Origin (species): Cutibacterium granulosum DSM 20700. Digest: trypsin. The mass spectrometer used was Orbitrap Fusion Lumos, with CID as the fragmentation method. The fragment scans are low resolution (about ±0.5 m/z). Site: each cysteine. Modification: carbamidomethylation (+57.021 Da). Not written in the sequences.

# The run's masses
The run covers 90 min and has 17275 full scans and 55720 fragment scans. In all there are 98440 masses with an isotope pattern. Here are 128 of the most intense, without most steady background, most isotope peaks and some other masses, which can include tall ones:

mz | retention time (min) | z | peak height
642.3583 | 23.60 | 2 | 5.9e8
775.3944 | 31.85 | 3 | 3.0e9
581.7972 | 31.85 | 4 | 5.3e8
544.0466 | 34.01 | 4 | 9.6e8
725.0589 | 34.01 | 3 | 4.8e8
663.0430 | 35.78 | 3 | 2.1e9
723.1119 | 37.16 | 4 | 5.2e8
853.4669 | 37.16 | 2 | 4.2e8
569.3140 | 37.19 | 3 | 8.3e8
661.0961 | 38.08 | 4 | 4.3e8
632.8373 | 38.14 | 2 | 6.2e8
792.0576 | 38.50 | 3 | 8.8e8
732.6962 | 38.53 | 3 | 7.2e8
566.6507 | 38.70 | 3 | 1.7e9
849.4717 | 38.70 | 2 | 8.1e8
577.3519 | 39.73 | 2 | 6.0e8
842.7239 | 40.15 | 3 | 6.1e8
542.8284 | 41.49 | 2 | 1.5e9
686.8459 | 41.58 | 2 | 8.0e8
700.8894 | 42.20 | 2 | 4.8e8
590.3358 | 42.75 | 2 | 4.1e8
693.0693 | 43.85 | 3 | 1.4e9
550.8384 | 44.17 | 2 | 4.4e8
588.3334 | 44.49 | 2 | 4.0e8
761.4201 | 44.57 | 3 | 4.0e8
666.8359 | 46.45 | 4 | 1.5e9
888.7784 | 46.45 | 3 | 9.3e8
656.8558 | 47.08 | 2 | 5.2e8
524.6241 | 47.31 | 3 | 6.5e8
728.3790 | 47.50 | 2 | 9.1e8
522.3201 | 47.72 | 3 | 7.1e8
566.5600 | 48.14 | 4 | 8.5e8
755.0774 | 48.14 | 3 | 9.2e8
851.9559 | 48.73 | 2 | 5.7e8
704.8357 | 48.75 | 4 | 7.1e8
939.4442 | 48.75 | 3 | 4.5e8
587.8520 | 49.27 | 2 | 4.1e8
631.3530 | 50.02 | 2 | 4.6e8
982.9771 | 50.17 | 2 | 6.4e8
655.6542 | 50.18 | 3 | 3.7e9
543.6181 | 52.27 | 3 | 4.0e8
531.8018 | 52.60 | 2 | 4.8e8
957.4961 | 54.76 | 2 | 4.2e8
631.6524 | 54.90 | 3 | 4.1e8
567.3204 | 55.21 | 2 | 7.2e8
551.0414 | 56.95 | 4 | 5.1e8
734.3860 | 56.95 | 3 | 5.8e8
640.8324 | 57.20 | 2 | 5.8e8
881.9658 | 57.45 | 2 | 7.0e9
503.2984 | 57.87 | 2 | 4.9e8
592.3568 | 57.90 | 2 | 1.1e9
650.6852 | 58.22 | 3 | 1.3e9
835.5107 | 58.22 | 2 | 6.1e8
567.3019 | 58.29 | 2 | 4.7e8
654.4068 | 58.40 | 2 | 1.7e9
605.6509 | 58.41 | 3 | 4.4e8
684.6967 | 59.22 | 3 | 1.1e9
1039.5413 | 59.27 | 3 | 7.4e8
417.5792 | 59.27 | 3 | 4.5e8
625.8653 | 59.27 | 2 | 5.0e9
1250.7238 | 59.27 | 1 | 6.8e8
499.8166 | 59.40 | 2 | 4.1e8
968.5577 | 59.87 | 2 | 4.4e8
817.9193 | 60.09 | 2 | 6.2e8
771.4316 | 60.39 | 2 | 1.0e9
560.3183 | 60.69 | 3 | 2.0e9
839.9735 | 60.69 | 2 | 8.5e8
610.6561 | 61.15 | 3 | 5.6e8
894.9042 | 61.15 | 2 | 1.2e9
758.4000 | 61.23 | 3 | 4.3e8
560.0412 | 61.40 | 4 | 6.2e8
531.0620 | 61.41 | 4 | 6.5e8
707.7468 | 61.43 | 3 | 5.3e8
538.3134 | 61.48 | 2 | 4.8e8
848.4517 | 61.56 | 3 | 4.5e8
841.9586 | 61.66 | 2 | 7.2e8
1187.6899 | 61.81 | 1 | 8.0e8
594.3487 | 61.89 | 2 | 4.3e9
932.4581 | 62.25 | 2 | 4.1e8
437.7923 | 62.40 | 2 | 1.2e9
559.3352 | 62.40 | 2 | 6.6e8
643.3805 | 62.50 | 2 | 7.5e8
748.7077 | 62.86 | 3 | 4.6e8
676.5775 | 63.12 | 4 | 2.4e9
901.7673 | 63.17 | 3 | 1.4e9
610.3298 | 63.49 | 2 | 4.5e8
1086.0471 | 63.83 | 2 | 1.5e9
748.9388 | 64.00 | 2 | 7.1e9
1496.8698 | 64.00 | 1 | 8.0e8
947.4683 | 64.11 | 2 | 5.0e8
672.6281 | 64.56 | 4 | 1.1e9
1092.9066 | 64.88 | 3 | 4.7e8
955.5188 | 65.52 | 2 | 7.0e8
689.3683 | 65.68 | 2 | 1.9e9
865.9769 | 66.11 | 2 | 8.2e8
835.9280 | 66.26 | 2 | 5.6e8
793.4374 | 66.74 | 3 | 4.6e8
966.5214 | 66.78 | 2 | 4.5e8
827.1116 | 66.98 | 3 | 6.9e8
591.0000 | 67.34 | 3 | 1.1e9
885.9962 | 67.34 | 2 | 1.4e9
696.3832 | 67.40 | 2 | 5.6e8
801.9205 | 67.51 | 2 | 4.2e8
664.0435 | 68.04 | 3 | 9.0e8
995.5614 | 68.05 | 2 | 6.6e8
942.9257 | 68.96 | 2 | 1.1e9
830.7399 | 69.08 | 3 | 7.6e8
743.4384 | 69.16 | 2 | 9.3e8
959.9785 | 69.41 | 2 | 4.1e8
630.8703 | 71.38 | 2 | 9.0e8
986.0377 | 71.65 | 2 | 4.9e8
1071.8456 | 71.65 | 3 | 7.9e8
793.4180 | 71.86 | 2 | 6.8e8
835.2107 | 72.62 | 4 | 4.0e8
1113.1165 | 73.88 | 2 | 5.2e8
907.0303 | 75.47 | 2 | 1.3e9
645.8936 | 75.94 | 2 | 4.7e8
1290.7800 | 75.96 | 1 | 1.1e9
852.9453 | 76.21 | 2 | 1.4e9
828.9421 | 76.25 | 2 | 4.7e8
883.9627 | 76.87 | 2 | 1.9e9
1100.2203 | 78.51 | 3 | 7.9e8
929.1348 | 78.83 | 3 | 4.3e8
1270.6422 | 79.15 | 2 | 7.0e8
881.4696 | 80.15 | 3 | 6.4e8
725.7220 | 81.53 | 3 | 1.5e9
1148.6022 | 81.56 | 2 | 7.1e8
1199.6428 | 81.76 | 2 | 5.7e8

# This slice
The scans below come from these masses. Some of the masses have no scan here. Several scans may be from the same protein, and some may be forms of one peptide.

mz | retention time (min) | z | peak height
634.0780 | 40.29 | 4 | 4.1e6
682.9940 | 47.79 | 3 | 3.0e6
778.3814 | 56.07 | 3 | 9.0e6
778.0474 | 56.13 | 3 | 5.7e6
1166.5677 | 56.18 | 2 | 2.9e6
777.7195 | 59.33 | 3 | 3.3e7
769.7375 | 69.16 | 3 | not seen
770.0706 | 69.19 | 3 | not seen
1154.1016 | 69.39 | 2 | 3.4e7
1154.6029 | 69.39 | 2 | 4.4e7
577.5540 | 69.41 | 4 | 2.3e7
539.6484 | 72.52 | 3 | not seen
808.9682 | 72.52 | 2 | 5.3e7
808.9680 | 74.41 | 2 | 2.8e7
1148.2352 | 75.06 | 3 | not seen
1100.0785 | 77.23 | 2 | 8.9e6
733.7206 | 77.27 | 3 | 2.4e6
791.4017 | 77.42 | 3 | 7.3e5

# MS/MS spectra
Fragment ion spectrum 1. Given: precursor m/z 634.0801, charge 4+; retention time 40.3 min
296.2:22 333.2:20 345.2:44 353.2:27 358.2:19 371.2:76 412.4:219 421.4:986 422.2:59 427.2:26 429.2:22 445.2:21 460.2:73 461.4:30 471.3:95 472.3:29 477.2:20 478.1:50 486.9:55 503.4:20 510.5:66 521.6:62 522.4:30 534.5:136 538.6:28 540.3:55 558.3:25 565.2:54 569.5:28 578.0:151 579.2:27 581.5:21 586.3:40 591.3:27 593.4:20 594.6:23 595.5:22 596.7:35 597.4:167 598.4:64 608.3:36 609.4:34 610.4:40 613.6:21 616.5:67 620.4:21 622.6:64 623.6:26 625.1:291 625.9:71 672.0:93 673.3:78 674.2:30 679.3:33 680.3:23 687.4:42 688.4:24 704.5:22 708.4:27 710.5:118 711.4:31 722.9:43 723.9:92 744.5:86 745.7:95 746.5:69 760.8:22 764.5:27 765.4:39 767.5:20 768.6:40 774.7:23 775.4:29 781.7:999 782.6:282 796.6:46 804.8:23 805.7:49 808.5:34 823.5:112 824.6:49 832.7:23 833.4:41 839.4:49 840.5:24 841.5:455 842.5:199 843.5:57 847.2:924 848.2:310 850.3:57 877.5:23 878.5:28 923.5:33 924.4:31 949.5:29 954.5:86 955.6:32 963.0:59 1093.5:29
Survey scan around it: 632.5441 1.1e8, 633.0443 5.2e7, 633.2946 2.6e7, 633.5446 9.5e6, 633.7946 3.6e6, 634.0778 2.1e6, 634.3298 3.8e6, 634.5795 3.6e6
Call: LVTAYHEGGHALVAAAMPGTDPVQK
Reliability: firm
Peak identities:
781.7  b16++
421.4  y8++
847.2  b17++
841.5  y8+
625.1  b12++
842.5  y8+ isotope
597.4  b18+++
710.5  b14++
471.3  y4+
745.7  b15++
954.5  y9-H2O+
744.5  y7+
687.4  y6+
586.3  y5+
472.3  y4+ isotope
688.4  y6+ isotope

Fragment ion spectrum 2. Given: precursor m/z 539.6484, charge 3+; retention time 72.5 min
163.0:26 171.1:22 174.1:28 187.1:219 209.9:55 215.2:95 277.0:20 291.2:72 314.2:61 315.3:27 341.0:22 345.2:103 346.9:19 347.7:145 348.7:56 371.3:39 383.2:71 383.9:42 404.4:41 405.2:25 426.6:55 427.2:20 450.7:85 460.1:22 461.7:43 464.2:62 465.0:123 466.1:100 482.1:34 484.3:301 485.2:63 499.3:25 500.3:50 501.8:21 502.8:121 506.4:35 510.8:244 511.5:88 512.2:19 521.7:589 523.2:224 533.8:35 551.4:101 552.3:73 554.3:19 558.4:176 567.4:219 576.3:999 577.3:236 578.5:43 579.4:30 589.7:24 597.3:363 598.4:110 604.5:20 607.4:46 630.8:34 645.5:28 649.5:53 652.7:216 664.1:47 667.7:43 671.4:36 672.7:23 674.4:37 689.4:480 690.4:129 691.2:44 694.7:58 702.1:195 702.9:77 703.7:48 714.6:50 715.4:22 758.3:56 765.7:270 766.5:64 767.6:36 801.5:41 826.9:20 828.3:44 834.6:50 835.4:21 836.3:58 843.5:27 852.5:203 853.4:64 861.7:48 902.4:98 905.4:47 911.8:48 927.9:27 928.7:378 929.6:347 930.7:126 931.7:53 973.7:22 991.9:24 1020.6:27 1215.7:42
Call: TLVGLLPAYLN[Deamidated]GLSGK
Reliability: firm
Peak identities:
576.3  y6+
521.7  b10++
689.4  y7+
928.7  b9+
597.3  b6+
484.3  b5+
765.7  b8+
510.8  y10++
577.3  y6+ isotope
567.4  y11++
187.1  a2+ or y2-NH3+
652.7  y13++
852.5  y8+
702.1  y14++
558.4  y6-H2O+ or y11-H2O++
347.7  b7++
690.4  y7+ isotope
465.0  b9++
598.4  b6+ isotope
345.2  y7++
215.2  b2+
291.2  y3+
853.4  y8+ isotope
485.2  b5+ isotope
314.2  b3+
371.3  b4+
671.4  y7-H2O+
1020.6  y10+

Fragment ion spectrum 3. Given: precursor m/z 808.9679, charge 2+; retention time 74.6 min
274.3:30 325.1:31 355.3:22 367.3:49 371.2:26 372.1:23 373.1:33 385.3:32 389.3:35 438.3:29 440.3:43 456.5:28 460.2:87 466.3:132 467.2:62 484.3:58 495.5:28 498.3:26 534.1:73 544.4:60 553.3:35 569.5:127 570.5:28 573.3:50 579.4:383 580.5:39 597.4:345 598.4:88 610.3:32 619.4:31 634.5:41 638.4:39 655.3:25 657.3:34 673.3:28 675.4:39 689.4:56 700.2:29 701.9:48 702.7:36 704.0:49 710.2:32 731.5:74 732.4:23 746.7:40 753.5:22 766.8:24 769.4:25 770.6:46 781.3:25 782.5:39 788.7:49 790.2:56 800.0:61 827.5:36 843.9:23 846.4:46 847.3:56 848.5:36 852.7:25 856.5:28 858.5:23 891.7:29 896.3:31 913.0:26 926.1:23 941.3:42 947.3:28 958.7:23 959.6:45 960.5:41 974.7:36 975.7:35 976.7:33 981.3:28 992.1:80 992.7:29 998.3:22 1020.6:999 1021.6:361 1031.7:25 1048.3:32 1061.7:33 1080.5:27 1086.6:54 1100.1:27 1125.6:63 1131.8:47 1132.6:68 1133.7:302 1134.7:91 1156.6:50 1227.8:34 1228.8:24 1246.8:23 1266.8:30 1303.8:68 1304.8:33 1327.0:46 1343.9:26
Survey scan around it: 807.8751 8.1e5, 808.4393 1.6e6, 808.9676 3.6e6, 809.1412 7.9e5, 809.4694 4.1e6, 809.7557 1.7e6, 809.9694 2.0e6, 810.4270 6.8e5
The same neutral mass as scan 2, at another charge, but 2 min later. Shared peaks include that scan's b4+, b5+, b6+, y7+ and y10+.
Call: TLVGLLPAYLN[Deamidated]GLSGK
Reliability: firm
Peak identities:
1020.6  y10+
579.4  b6-H2O+
1021.6  y10+ isotope
597.4  b6+
1133.7  y11+
466.3  b5-H2O+
569.5  a6+
1134.7  y11+ isotope
598.4  b6+ isotope
1303.8  y13+
484.3  b5+
689.4  y7+
1156.6  b11+
580.5  b6-H2O+ isotope
1304.8  y13+ isotope
371.2  b4+
1246.8  y12+

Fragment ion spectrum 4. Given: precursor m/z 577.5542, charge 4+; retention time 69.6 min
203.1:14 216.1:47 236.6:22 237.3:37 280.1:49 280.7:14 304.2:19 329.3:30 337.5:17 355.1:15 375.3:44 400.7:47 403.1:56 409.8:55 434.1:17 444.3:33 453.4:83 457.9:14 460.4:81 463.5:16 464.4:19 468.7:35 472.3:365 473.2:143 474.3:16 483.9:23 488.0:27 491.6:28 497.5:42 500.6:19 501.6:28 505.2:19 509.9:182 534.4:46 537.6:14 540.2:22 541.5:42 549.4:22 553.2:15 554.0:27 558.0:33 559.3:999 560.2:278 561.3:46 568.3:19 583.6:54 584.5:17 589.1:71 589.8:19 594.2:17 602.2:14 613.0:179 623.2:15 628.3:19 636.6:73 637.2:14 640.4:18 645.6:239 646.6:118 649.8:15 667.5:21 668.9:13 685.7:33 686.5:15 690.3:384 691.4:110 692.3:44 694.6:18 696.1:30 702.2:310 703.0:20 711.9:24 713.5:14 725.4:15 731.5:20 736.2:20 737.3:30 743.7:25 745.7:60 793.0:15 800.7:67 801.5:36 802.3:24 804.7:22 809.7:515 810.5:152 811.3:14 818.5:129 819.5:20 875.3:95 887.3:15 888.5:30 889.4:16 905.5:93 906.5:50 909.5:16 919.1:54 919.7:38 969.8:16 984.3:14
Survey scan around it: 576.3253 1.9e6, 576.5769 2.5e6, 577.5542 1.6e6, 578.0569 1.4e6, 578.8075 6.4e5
Call: VHHFLGLDVSAILSQMSPAER
Reliability: firm
Peak identities:
559.3  y5+
809.7  b15++
690.3  y6+
472.3  y4+
702.2  b13++
560.2  y5+ isotope
645.6  y12++ or b12++
509.9  b9++ or y9++
613.0  b17+++
473.2  y4+ isotope
818.5  y7+
875.3  b16++
905.5  y8+
453.4  y8++
460.4  b8++
906.5  y8+ isotope
375.3  y3+
819.5  y7+ isotope

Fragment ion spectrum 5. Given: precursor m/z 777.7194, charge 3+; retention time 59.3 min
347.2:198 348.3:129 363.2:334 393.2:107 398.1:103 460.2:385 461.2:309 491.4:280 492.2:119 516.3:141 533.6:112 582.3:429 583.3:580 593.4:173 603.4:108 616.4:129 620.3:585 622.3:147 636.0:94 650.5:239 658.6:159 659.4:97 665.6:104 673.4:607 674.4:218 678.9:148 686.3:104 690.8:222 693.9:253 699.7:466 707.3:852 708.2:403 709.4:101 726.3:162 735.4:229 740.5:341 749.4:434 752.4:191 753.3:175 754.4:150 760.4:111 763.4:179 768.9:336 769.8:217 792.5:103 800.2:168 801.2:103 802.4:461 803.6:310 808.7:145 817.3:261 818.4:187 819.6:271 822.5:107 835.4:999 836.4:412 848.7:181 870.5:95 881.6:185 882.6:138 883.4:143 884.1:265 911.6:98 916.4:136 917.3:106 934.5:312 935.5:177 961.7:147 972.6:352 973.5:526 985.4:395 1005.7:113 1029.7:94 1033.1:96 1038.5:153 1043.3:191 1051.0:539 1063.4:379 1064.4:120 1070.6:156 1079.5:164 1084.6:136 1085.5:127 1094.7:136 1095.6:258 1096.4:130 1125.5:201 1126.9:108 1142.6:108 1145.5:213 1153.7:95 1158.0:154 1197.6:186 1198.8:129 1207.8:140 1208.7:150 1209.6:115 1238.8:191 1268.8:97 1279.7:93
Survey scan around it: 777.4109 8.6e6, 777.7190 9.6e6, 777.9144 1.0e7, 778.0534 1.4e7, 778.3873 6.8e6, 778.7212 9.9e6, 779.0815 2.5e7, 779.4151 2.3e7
Call: GVHVVTVNDYLAEVQSEQMGR
Reliability: firm
Peak identities:
835.4  y7+
707.3  y6+
620.3  y5+
1051.0  b19++
699.7  b13++
749.4  b14++
836.4  y7+ isotope
708.2  y6+ isotope
985.4  b18++
1063.4  y9+
363.2  y3+
934.5  y8+
491.4  y4+
1197.6  b11+
763.4  y13++
935.5  y8+ isotope
593.4  b6+
1084.6  b10+
916.4  y8-H2O+
1064.4  y9+ isotope
393.2  b4+

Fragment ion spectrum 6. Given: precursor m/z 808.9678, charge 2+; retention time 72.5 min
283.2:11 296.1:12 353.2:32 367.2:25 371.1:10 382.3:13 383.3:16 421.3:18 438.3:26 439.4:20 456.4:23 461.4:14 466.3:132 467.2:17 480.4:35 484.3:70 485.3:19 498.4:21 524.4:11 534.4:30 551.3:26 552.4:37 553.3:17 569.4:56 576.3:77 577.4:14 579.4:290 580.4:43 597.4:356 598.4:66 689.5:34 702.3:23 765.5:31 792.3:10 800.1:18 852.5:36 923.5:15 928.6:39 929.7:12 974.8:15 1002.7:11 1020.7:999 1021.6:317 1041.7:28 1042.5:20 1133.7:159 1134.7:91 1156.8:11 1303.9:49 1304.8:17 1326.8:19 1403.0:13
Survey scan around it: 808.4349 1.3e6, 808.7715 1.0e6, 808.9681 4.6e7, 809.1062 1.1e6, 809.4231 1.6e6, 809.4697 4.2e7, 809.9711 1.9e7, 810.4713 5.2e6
Same precursor as scan 3, but 2 min earlier. Shared peaks include scan 3's b5+, b6+, y7+, y10+, y11+ and y13+.
Call: TLVGLLPAYLN[Deamidated]GLSGK
Reliability: firm
Peak identities:
1020.7  y10+
597.4  b6+
1021.6  y10+ isotope
579.4  b6-H2O+
1133.7  y11+
466.3  b5-H2O+
1134.7  y11+ isotope
576.3  y6+
484.3  b5+
598.4  b6+ isotope
569.4  a6+
1303.9  y13+
928.6  b9+
852.5  y8+
689.5  y7+
353.2  b4-H2O+
765.5  b8+
1041.7  b10+
456.4  a5+
1042.5  b10+ isotope
1326.8  b13+
485.3  b5+ isotope
467.2  b5-H2O+ isotope
1304.8  y13+ isotope
577.4  y6+ isotope
929.7  b9+ isotope

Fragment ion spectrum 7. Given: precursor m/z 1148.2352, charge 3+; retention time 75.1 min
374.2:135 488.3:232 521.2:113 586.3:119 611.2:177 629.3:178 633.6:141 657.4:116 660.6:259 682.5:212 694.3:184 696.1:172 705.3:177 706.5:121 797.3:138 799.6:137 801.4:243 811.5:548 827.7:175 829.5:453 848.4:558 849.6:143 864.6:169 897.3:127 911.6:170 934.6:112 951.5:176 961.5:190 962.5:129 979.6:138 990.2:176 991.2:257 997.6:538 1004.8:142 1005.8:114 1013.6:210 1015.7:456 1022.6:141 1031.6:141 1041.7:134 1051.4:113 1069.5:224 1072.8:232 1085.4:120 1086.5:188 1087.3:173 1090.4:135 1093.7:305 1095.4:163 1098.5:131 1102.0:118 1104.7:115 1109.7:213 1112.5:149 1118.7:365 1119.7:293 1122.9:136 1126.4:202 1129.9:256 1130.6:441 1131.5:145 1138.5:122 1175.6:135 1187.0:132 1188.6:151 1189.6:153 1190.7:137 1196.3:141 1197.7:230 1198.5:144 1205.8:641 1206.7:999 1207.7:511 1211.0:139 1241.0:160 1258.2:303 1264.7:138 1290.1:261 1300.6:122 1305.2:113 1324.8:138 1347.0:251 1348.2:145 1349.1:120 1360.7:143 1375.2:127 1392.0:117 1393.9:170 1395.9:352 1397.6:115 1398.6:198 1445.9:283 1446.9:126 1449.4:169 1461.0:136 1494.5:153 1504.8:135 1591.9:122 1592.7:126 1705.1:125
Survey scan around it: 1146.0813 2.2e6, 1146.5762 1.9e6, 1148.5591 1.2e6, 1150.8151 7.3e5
Call: AMVTQYGLSAAIGTVQLGSGDSEPFLGMTAGQQR at M+1
Reliability: tentative
Could also be: AMVTQYGLSAAIGTVQ[Deamidated]LGSGDSEPFLGMTAGQQR - tentative
Peak identities under the best match:
1206.7  b12+
1205.8  y11+
848.4  y8+
1207.7  b12+ isotope
1118.7  y22++
1093.7  b11+
1290.1  y26++
488.3  y4+
961.5  y9+
694.3  b6+
990.2  y19++
951.5  b9+
864.6  b8+
1188.6  y11-NH3+ or b12-H2O+
1022.6  b10+
1211.0  y24++
1090.4  y21++
962.5  y9+ isotope
1591.9  b16+
1392.0  b28++

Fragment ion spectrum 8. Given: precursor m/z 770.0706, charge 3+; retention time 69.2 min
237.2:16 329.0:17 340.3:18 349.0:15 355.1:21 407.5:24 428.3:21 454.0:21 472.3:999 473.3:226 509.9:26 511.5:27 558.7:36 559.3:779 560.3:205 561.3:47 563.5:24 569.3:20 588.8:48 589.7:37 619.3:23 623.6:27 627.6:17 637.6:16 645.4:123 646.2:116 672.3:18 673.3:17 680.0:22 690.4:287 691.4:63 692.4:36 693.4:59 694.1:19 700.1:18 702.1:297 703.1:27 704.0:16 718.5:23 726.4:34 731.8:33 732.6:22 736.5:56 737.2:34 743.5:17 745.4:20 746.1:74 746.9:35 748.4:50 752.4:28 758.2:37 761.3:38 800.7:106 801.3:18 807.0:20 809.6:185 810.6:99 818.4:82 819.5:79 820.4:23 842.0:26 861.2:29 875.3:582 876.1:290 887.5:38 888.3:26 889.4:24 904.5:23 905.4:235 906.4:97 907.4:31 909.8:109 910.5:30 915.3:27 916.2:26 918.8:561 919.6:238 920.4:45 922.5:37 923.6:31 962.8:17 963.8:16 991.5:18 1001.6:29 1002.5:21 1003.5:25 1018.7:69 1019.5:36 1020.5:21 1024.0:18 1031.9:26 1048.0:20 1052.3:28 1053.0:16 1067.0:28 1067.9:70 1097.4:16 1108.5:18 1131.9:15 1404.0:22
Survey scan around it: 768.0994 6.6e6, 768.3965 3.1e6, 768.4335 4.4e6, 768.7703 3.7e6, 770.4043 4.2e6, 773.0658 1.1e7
Call: VHHFLGLDVSAILSQMSPAER at M+1
Reliability: firm
Peak identities:
472.3  y4+
559.3  y5+
875.3  b16++
918.8  b17++
702.1  b13++
690.4  y6+
905.4  y8+
473.3  y4+ isotope
560.3  y5+ isotope
809.6  b15++
645.4  y12++ or b12++
909.8  b17-H2O++
800.7  b15-H2O++ or y15-NH3++
906.4  y8+ isotope
818.4  y7+
887.5  y8-H2O+
752.4  y14++
888.3  y8-H2O+ isotope
745.4  b14++
237.2  b2+

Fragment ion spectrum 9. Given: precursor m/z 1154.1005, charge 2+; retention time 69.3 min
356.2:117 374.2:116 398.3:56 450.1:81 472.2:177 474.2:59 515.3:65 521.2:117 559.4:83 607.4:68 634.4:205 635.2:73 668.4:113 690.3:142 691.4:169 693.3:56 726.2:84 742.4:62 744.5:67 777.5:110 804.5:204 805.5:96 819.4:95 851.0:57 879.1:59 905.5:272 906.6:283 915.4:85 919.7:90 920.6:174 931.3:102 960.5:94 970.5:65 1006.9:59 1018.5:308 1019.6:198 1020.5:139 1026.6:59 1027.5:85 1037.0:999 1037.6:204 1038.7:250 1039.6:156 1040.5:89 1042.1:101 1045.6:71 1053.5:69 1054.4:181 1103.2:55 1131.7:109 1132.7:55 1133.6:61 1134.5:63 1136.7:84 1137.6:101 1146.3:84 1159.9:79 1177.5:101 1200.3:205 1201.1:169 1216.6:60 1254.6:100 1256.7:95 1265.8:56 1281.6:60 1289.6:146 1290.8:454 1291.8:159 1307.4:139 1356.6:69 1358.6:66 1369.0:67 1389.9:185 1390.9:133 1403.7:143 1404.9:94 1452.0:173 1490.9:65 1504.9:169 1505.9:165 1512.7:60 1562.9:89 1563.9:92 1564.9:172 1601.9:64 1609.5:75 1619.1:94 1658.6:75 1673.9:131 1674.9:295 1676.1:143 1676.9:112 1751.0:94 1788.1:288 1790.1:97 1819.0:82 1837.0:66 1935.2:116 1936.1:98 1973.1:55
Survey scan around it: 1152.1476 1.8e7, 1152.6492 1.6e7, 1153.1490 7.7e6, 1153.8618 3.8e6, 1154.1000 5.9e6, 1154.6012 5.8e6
The same neutral mass as scan 4, in a different charge state and at about the same time. Recurring here: scan 4's y4+, y5+, y6+ and y8+.
Call: VHHFLGLDVSAILSQMSPAER
Reliability: firm
Peak identities:
1018.5  y9+ or b9+
905.5  y8+
634.4  b5+
804.5  b7+
472.2  y4+
691.4  b6+
1289.6  y12+
690.3  y6+
1673.9  y16+
521.2  b4+
356.2  b3-H2O+
374.2  b3+
1131.7  y10+
805.5  b7+ isotope
559.4  y5+
1819.0  b17-NH3+
1132.7  y10+ isotope

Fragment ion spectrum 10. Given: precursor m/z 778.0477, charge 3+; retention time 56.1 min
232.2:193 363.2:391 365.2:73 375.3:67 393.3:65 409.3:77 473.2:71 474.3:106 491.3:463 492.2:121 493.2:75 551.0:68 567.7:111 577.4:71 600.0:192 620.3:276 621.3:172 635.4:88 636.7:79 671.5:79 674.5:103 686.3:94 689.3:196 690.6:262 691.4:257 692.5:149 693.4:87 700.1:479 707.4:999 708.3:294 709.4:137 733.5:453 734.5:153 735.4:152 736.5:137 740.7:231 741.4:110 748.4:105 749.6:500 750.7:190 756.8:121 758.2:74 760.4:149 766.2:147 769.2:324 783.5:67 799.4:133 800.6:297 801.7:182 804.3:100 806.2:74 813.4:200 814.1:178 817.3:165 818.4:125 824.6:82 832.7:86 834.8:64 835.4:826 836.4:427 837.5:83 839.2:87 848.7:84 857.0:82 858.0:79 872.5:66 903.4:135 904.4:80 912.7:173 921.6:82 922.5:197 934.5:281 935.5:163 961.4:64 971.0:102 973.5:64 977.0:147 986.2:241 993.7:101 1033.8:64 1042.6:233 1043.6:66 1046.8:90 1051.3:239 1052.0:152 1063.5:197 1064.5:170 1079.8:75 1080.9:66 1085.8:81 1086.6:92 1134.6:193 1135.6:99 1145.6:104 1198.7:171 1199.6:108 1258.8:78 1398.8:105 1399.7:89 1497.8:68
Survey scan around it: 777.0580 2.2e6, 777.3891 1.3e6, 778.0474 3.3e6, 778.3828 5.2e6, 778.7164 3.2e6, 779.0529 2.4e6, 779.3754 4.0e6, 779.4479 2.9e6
Relative to scan 5, this peptide measures about 0.98 Da heavier. Shared peaks include that scan's b19++, y3+, y4+, y5+, y6+, y7+, y8+ and y9+.
Call: GVHVVTVN[Deamidated]DYLAEVQSEQMGR
Reliability: good
Peak identities:
707.4  y6+
835.4  y7+
749.6  b14++
700.1  b13++
491.3  y4+
836.4  y7+ isotope
363.2  y3+
708.3  y6+ isotope
934.5  y8+
620.3  y5+
1051.3  b19++
740.7  b14-H2O++
813.4  b15++
922.5  b9+
1063.5  y9+
232.2  y2+
1134.6  y10+
600.0  b11++
912.7  b17-H2O++ or y16-NH3++
1198.7  b11+
817.3  y7-H2O+
935.5  y8+ isotope
492.2  y4+ isotope
567.7  y10++
1199.6  b11+ isotope
474.3  b5-H2O+ or y4-NH3+
1398.8  b13+
1135.6  y10+ isotope
1399.7  b13+ isotope
635.4  b12++
857.0  b16++
473.2  y4-H2O+
1497.8  b14+
375.3  b4-H2O+
393.3  b4+
961.4  y17-H2O++

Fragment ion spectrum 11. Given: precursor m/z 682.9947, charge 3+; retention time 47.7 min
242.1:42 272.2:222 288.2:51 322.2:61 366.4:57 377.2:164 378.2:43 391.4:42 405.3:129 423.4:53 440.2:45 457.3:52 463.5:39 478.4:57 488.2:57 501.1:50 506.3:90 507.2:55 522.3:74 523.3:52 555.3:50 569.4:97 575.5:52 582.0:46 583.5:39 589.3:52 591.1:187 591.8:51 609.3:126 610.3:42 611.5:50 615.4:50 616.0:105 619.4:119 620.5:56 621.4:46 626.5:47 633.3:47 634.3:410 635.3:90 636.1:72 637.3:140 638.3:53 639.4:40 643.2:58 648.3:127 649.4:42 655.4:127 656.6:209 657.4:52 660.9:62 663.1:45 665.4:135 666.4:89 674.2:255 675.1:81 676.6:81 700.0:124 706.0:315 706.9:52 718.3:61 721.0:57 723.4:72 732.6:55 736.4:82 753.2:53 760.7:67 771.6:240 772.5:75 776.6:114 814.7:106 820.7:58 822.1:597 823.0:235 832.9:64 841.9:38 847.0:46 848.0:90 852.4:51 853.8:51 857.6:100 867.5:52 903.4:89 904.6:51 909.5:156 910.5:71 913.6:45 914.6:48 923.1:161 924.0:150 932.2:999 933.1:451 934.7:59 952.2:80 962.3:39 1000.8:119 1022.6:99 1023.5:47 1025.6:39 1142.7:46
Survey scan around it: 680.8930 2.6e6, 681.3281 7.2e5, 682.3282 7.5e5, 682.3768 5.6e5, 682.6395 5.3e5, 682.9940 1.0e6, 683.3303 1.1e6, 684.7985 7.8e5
Call: ALGYTMVMPDADKYSQTR
Reliability: firm
Peak identities:
932.2  y16++
822.1  y14++
706.0  y12++
771.6  y13++
656.6  y11++
591.1  y10++
377.2  a4+
923.1  y16-H2O++
637.3  b6+
405.3  b4+
609.3  a6+
619.4  b6-H2O+
506.3  b5+
903.4  y15++
736.4  b7+
718.3  b7-H2O+
620.5  b6-H2O+ isotope
638.3  b6+ isotope
867.5  b8+
242.1  b3+

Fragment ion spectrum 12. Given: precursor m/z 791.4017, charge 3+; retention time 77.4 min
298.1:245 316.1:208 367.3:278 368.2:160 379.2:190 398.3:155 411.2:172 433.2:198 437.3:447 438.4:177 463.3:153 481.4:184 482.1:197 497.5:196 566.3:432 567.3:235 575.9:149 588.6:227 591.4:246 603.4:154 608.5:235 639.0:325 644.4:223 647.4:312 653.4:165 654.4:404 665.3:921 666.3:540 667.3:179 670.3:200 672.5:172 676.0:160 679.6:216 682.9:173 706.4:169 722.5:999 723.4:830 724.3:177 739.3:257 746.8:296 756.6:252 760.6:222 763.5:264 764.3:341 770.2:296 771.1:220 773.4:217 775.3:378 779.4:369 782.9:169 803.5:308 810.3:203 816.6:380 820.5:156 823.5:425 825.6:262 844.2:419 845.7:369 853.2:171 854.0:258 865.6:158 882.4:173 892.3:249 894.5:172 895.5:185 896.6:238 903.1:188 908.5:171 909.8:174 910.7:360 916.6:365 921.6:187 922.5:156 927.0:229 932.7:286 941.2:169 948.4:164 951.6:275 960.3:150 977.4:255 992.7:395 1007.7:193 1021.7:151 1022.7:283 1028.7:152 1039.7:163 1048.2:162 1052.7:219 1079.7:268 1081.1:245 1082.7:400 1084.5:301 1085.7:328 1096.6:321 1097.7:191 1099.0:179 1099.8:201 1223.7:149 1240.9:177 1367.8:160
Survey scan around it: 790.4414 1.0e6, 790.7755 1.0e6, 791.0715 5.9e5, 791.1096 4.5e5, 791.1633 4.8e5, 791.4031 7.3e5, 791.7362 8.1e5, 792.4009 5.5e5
Call: none found

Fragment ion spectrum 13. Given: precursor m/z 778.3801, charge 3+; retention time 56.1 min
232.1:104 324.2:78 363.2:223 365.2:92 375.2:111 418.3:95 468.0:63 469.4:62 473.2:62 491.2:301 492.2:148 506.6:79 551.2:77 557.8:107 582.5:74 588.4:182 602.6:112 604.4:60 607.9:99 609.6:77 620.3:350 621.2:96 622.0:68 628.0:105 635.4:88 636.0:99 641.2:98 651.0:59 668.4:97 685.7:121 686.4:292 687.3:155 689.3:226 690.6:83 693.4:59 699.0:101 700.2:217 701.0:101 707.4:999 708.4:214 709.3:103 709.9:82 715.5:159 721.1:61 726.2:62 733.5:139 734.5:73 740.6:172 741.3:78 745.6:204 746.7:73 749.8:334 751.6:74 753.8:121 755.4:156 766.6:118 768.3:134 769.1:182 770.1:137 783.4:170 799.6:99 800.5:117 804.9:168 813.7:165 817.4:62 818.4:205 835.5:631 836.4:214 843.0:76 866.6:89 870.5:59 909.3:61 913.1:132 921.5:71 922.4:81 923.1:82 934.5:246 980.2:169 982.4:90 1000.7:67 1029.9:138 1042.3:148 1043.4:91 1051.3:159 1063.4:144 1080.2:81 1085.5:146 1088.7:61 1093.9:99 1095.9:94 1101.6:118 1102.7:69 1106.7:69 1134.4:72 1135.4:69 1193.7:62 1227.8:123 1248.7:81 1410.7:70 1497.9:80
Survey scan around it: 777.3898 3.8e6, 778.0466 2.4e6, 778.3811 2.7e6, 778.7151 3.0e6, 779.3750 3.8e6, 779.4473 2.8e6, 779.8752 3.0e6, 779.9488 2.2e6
Call: GVHVVTVN[Deamidated]DYLAEVQSEQMGR at M+1
Reliability: good
Peak identities:
707.4  y6+
835.5  y7+
620.3  y5+
749.8  b14++
491.2  y4+
934.5  y8+
689.3  y6-H2O+
363.2  y3+
700.2  b13++
708.4  y6+ isotope
836.4  y7+ isotope
818.4  y7-NH3+
740.6  b14-H2O++
813.7  b15++
1051.3  b19++
1085.5  b10+
1063.4  y9+
375.2  b4-H2O+
232.1  y2+
621.2  y5+ isotope
418.3  y7++
365.2  a4+
635.4  b12++
922.4  b9+
1497.9  b14+
1134.4  y10+
1410.7  y12+
468.0  y8++
817.4  y7-H2O+
1088.7  y19++
870.5  y15++

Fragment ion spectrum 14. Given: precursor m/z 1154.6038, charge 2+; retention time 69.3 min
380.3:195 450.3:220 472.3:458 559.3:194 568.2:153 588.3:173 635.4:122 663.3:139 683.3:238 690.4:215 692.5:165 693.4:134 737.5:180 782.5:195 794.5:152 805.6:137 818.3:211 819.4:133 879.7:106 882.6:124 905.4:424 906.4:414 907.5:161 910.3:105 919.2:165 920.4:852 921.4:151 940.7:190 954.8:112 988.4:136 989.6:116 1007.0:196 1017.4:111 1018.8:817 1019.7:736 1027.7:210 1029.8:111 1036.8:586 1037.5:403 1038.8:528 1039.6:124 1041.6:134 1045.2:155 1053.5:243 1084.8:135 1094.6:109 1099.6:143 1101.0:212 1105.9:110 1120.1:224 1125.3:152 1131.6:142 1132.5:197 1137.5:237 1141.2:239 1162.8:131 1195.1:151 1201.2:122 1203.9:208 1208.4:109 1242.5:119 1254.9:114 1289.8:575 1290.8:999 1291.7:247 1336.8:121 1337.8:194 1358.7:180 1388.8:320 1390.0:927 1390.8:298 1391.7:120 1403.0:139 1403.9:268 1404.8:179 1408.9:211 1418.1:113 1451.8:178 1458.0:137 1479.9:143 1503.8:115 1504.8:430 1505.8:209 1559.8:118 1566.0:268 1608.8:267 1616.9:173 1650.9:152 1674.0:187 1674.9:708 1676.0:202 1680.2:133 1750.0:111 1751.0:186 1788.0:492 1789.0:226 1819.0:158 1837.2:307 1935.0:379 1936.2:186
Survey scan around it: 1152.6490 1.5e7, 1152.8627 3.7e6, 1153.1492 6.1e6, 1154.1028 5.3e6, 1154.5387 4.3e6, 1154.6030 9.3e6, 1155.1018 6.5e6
Relative to scan 4, the neutral mass is about 1.01 Da heavier. Shared peaks include scan 4's y4+, y5+ and y6+.
Call: VHHFLGLDVSAILSQ[Deamidated]MSPAER
Reliability: good
Peak identities:
1290.8  y12+
1390.0  y13+
1018.8  b9+
1674.9  y16+
1036.8  y19++
1289.8  b12+
1788.0  y17+
472.3  y4+
1504.8  y14+
1935.0  y18+
1837.2  b17+
1291.7  y12+ isotope
1789.0  y17+ isotope
690.4  y6+
1505.8  y14+ isotope
1203.9  y11+
1676.0  y16+ isotope
1132.5  y10+
559.3  y5+
1936.2  y18+ isotope
1819.0  b17-H2O+
1403.0  b13+
1750.0  b16+

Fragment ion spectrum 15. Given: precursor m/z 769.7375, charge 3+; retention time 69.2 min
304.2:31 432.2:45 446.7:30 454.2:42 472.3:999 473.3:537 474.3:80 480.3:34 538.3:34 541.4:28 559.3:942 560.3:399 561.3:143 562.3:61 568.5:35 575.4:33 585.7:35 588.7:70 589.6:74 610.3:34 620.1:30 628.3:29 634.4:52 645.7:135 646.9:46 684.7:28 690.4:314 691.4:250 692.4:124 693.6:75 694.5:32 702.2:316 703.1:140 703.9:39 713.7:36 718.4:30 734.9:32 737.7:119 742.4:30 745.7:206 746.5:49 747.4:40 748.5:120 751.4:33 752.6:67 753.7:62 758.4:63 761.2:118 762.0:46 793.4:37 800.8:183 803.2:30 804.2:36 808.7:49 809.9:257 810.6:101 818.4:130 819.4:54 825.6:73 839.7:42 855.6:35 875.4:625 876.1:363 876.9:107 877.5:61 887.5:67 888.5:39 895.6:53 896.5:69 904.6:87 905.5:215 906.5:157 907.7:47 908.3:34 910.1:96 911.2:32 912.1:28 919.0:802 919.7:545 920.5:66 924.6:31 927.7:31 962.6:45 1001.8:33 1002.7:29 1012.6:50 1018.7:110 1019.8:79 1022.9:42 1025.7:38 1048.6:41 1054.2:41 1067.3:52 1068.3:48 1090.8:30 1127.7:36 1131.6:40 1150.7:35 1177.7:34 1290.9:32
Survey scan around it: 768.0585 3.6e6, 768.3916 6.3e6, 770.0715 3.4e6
The same neutral mass as scan 4, at another charge and at about the same time. The peaks in common include scan 4's b13++, b15++, b16++, y4+, y5+, y6+, y7+ and y8+.
Call: VHHFLGLDVSAILSQMSPAER
Reliability: firm
Peak identities:
472.3  y4+
559.3  y5+
919.0  b17++
875.4  b16++
919.7  b8+
560.3  y5+ isotope
702.2  b13++
690.4  y6+
809.9  b15++
905.5  y8+
745.7  b14++
906.5  y8+ isotope
645.7  y12++ or b12++
818.4  y7+
1018.7  b9+ or y9+
887.5  y8-H2O+
819.4  y7+ isotope
634.4  b5+
1131.6  y10+
304.2  y2+
541.4  y5-H2O+

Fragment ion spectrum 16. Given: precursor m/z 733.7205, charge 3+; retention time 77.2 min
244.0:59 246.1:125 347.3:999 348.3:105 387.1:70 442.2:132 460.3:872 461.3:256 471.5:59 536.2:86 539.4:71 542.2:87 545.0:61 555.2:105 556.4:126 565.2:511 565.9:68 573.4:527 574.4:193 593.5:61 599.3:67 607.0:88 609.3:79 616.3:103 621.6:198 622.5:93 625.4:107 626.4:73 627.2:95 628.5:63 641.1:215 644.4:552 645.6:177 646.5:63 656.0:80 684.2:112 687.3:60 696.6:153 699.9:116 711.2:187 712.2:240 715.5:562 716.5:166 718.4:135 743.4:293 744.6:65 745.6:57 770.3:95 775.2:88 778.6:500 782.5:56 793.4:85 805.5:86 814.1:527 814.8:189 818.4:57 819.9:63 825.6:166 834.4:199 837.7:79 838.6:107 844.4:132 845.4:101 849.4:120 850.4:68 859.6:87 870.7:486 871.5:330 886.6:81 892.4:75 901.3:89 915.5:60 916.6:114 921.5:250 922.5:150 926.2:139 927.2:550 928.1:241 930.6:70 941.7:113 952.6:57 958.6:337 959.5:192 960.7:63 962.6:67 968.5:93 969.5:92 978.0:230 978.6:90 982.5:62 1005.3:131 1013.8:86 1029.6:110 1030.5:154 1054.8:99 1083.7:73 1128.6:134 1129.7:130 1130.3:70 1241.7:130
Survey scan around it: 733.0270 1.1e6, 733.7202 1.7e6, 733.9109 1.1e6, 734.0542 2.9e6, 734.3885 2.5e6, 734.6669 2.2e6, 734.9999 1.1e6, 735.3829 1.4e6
Call: TPGMTGADLANVLNEAALLTAR
Reliability: firm
Peak identities:
347.3  y3+
460.3  y4+
715.5  y7+
644.4  y6+
927.2  b19++
573.4  y5+
814.1  b17++
565.2  b12++
778.6  b16++
870.7  b18++
958.6  y9+
461.3  y4+ isotope
621.6  b13++
574.4  y5+ isotope
959.5  y9+ isotope
716.5  y7+ isotope
1128.6  b12+
844.4  b9+ or y8+
1241.7  b13+
246.1  y2+
1029.6  b11+
616.3  b7+
968.5  b20-H2O++
387.1  b4+
915.5  b10+

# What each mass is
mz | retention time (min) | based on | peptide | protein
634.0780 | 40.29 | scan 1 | LVTAYHEGGHALVAAAMPGTDPVQK | ftsH
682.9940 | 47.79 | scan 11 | ALGYTMVMPDADKYSQTR | ftsH
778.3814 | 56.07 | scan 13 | GVHVVTVN[Deamidated]DYLAEVQSEQMGR at M+1 | secA
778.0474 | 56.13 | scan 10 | GVHVVTVN[Deamidated]DYLAEVQSEQMGR | secA
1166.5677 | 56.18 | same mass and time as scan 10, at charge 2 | GVHVVTVN[Deamidated]DYLAEVQSEQMGR | secA
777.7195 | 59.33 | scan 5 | GVHVVTVNDYLAEVQSEQMGR | secA
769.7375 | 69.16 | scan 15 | VHHFLGLDVSAILSQMSPAER | secA
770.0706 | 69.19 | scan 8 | VHHFLGLDVSAILSQMSPAER at M+1 | secA
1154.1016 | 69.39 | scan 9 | VHHFLGLDVSAILSQMSPAER | secA
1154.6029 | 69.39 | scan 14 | VHHFLGLDVSAILSQ[Deamidated]MSPAER | secA
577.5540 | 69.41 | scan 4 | VHHFLGLDVSAILSQMSPAER | secA
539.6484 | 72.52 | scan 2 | TLVGLLPAYLN[Deamidated]GLSGK | secA
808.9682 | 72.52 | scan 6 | TLVGLLPAYLN[Deamidated]GLSGK | secA
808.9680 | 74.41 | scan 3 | TLVGLLPAYLN[Deamidated]GLSGK | secA
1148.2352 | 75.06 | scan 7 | AMVTQYGLSAAIGTVQLGSGDSEPFLGMTAGQQR at M+1 (uncertain) | ftsH
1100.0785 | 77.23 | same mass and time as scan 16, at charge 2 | TPGMTGADLANVLNEAALLTAR | ftsH
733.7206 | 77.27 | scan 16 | TPGMTGADLANVLNEAALLTAR | ftsH
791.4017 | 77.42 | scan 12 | unknown | -

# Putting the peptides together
- Scans 1, 7, 11 and 16: 4 peptides of ATP-dependent zinc metalloprotease FtsH (ftsH, U1FCK7). These scans cover residues 368-389, 424-448, 457-474 and 515-548 of its 706 residues.
- Scans 2, 3, 4, 5, 6, 8, 9, 10, 13, 14 and 15: 3 peptides of Protein translocase subunit SecA (secA, U1GM93). These scans cover residues 107-164 of its 913 residues.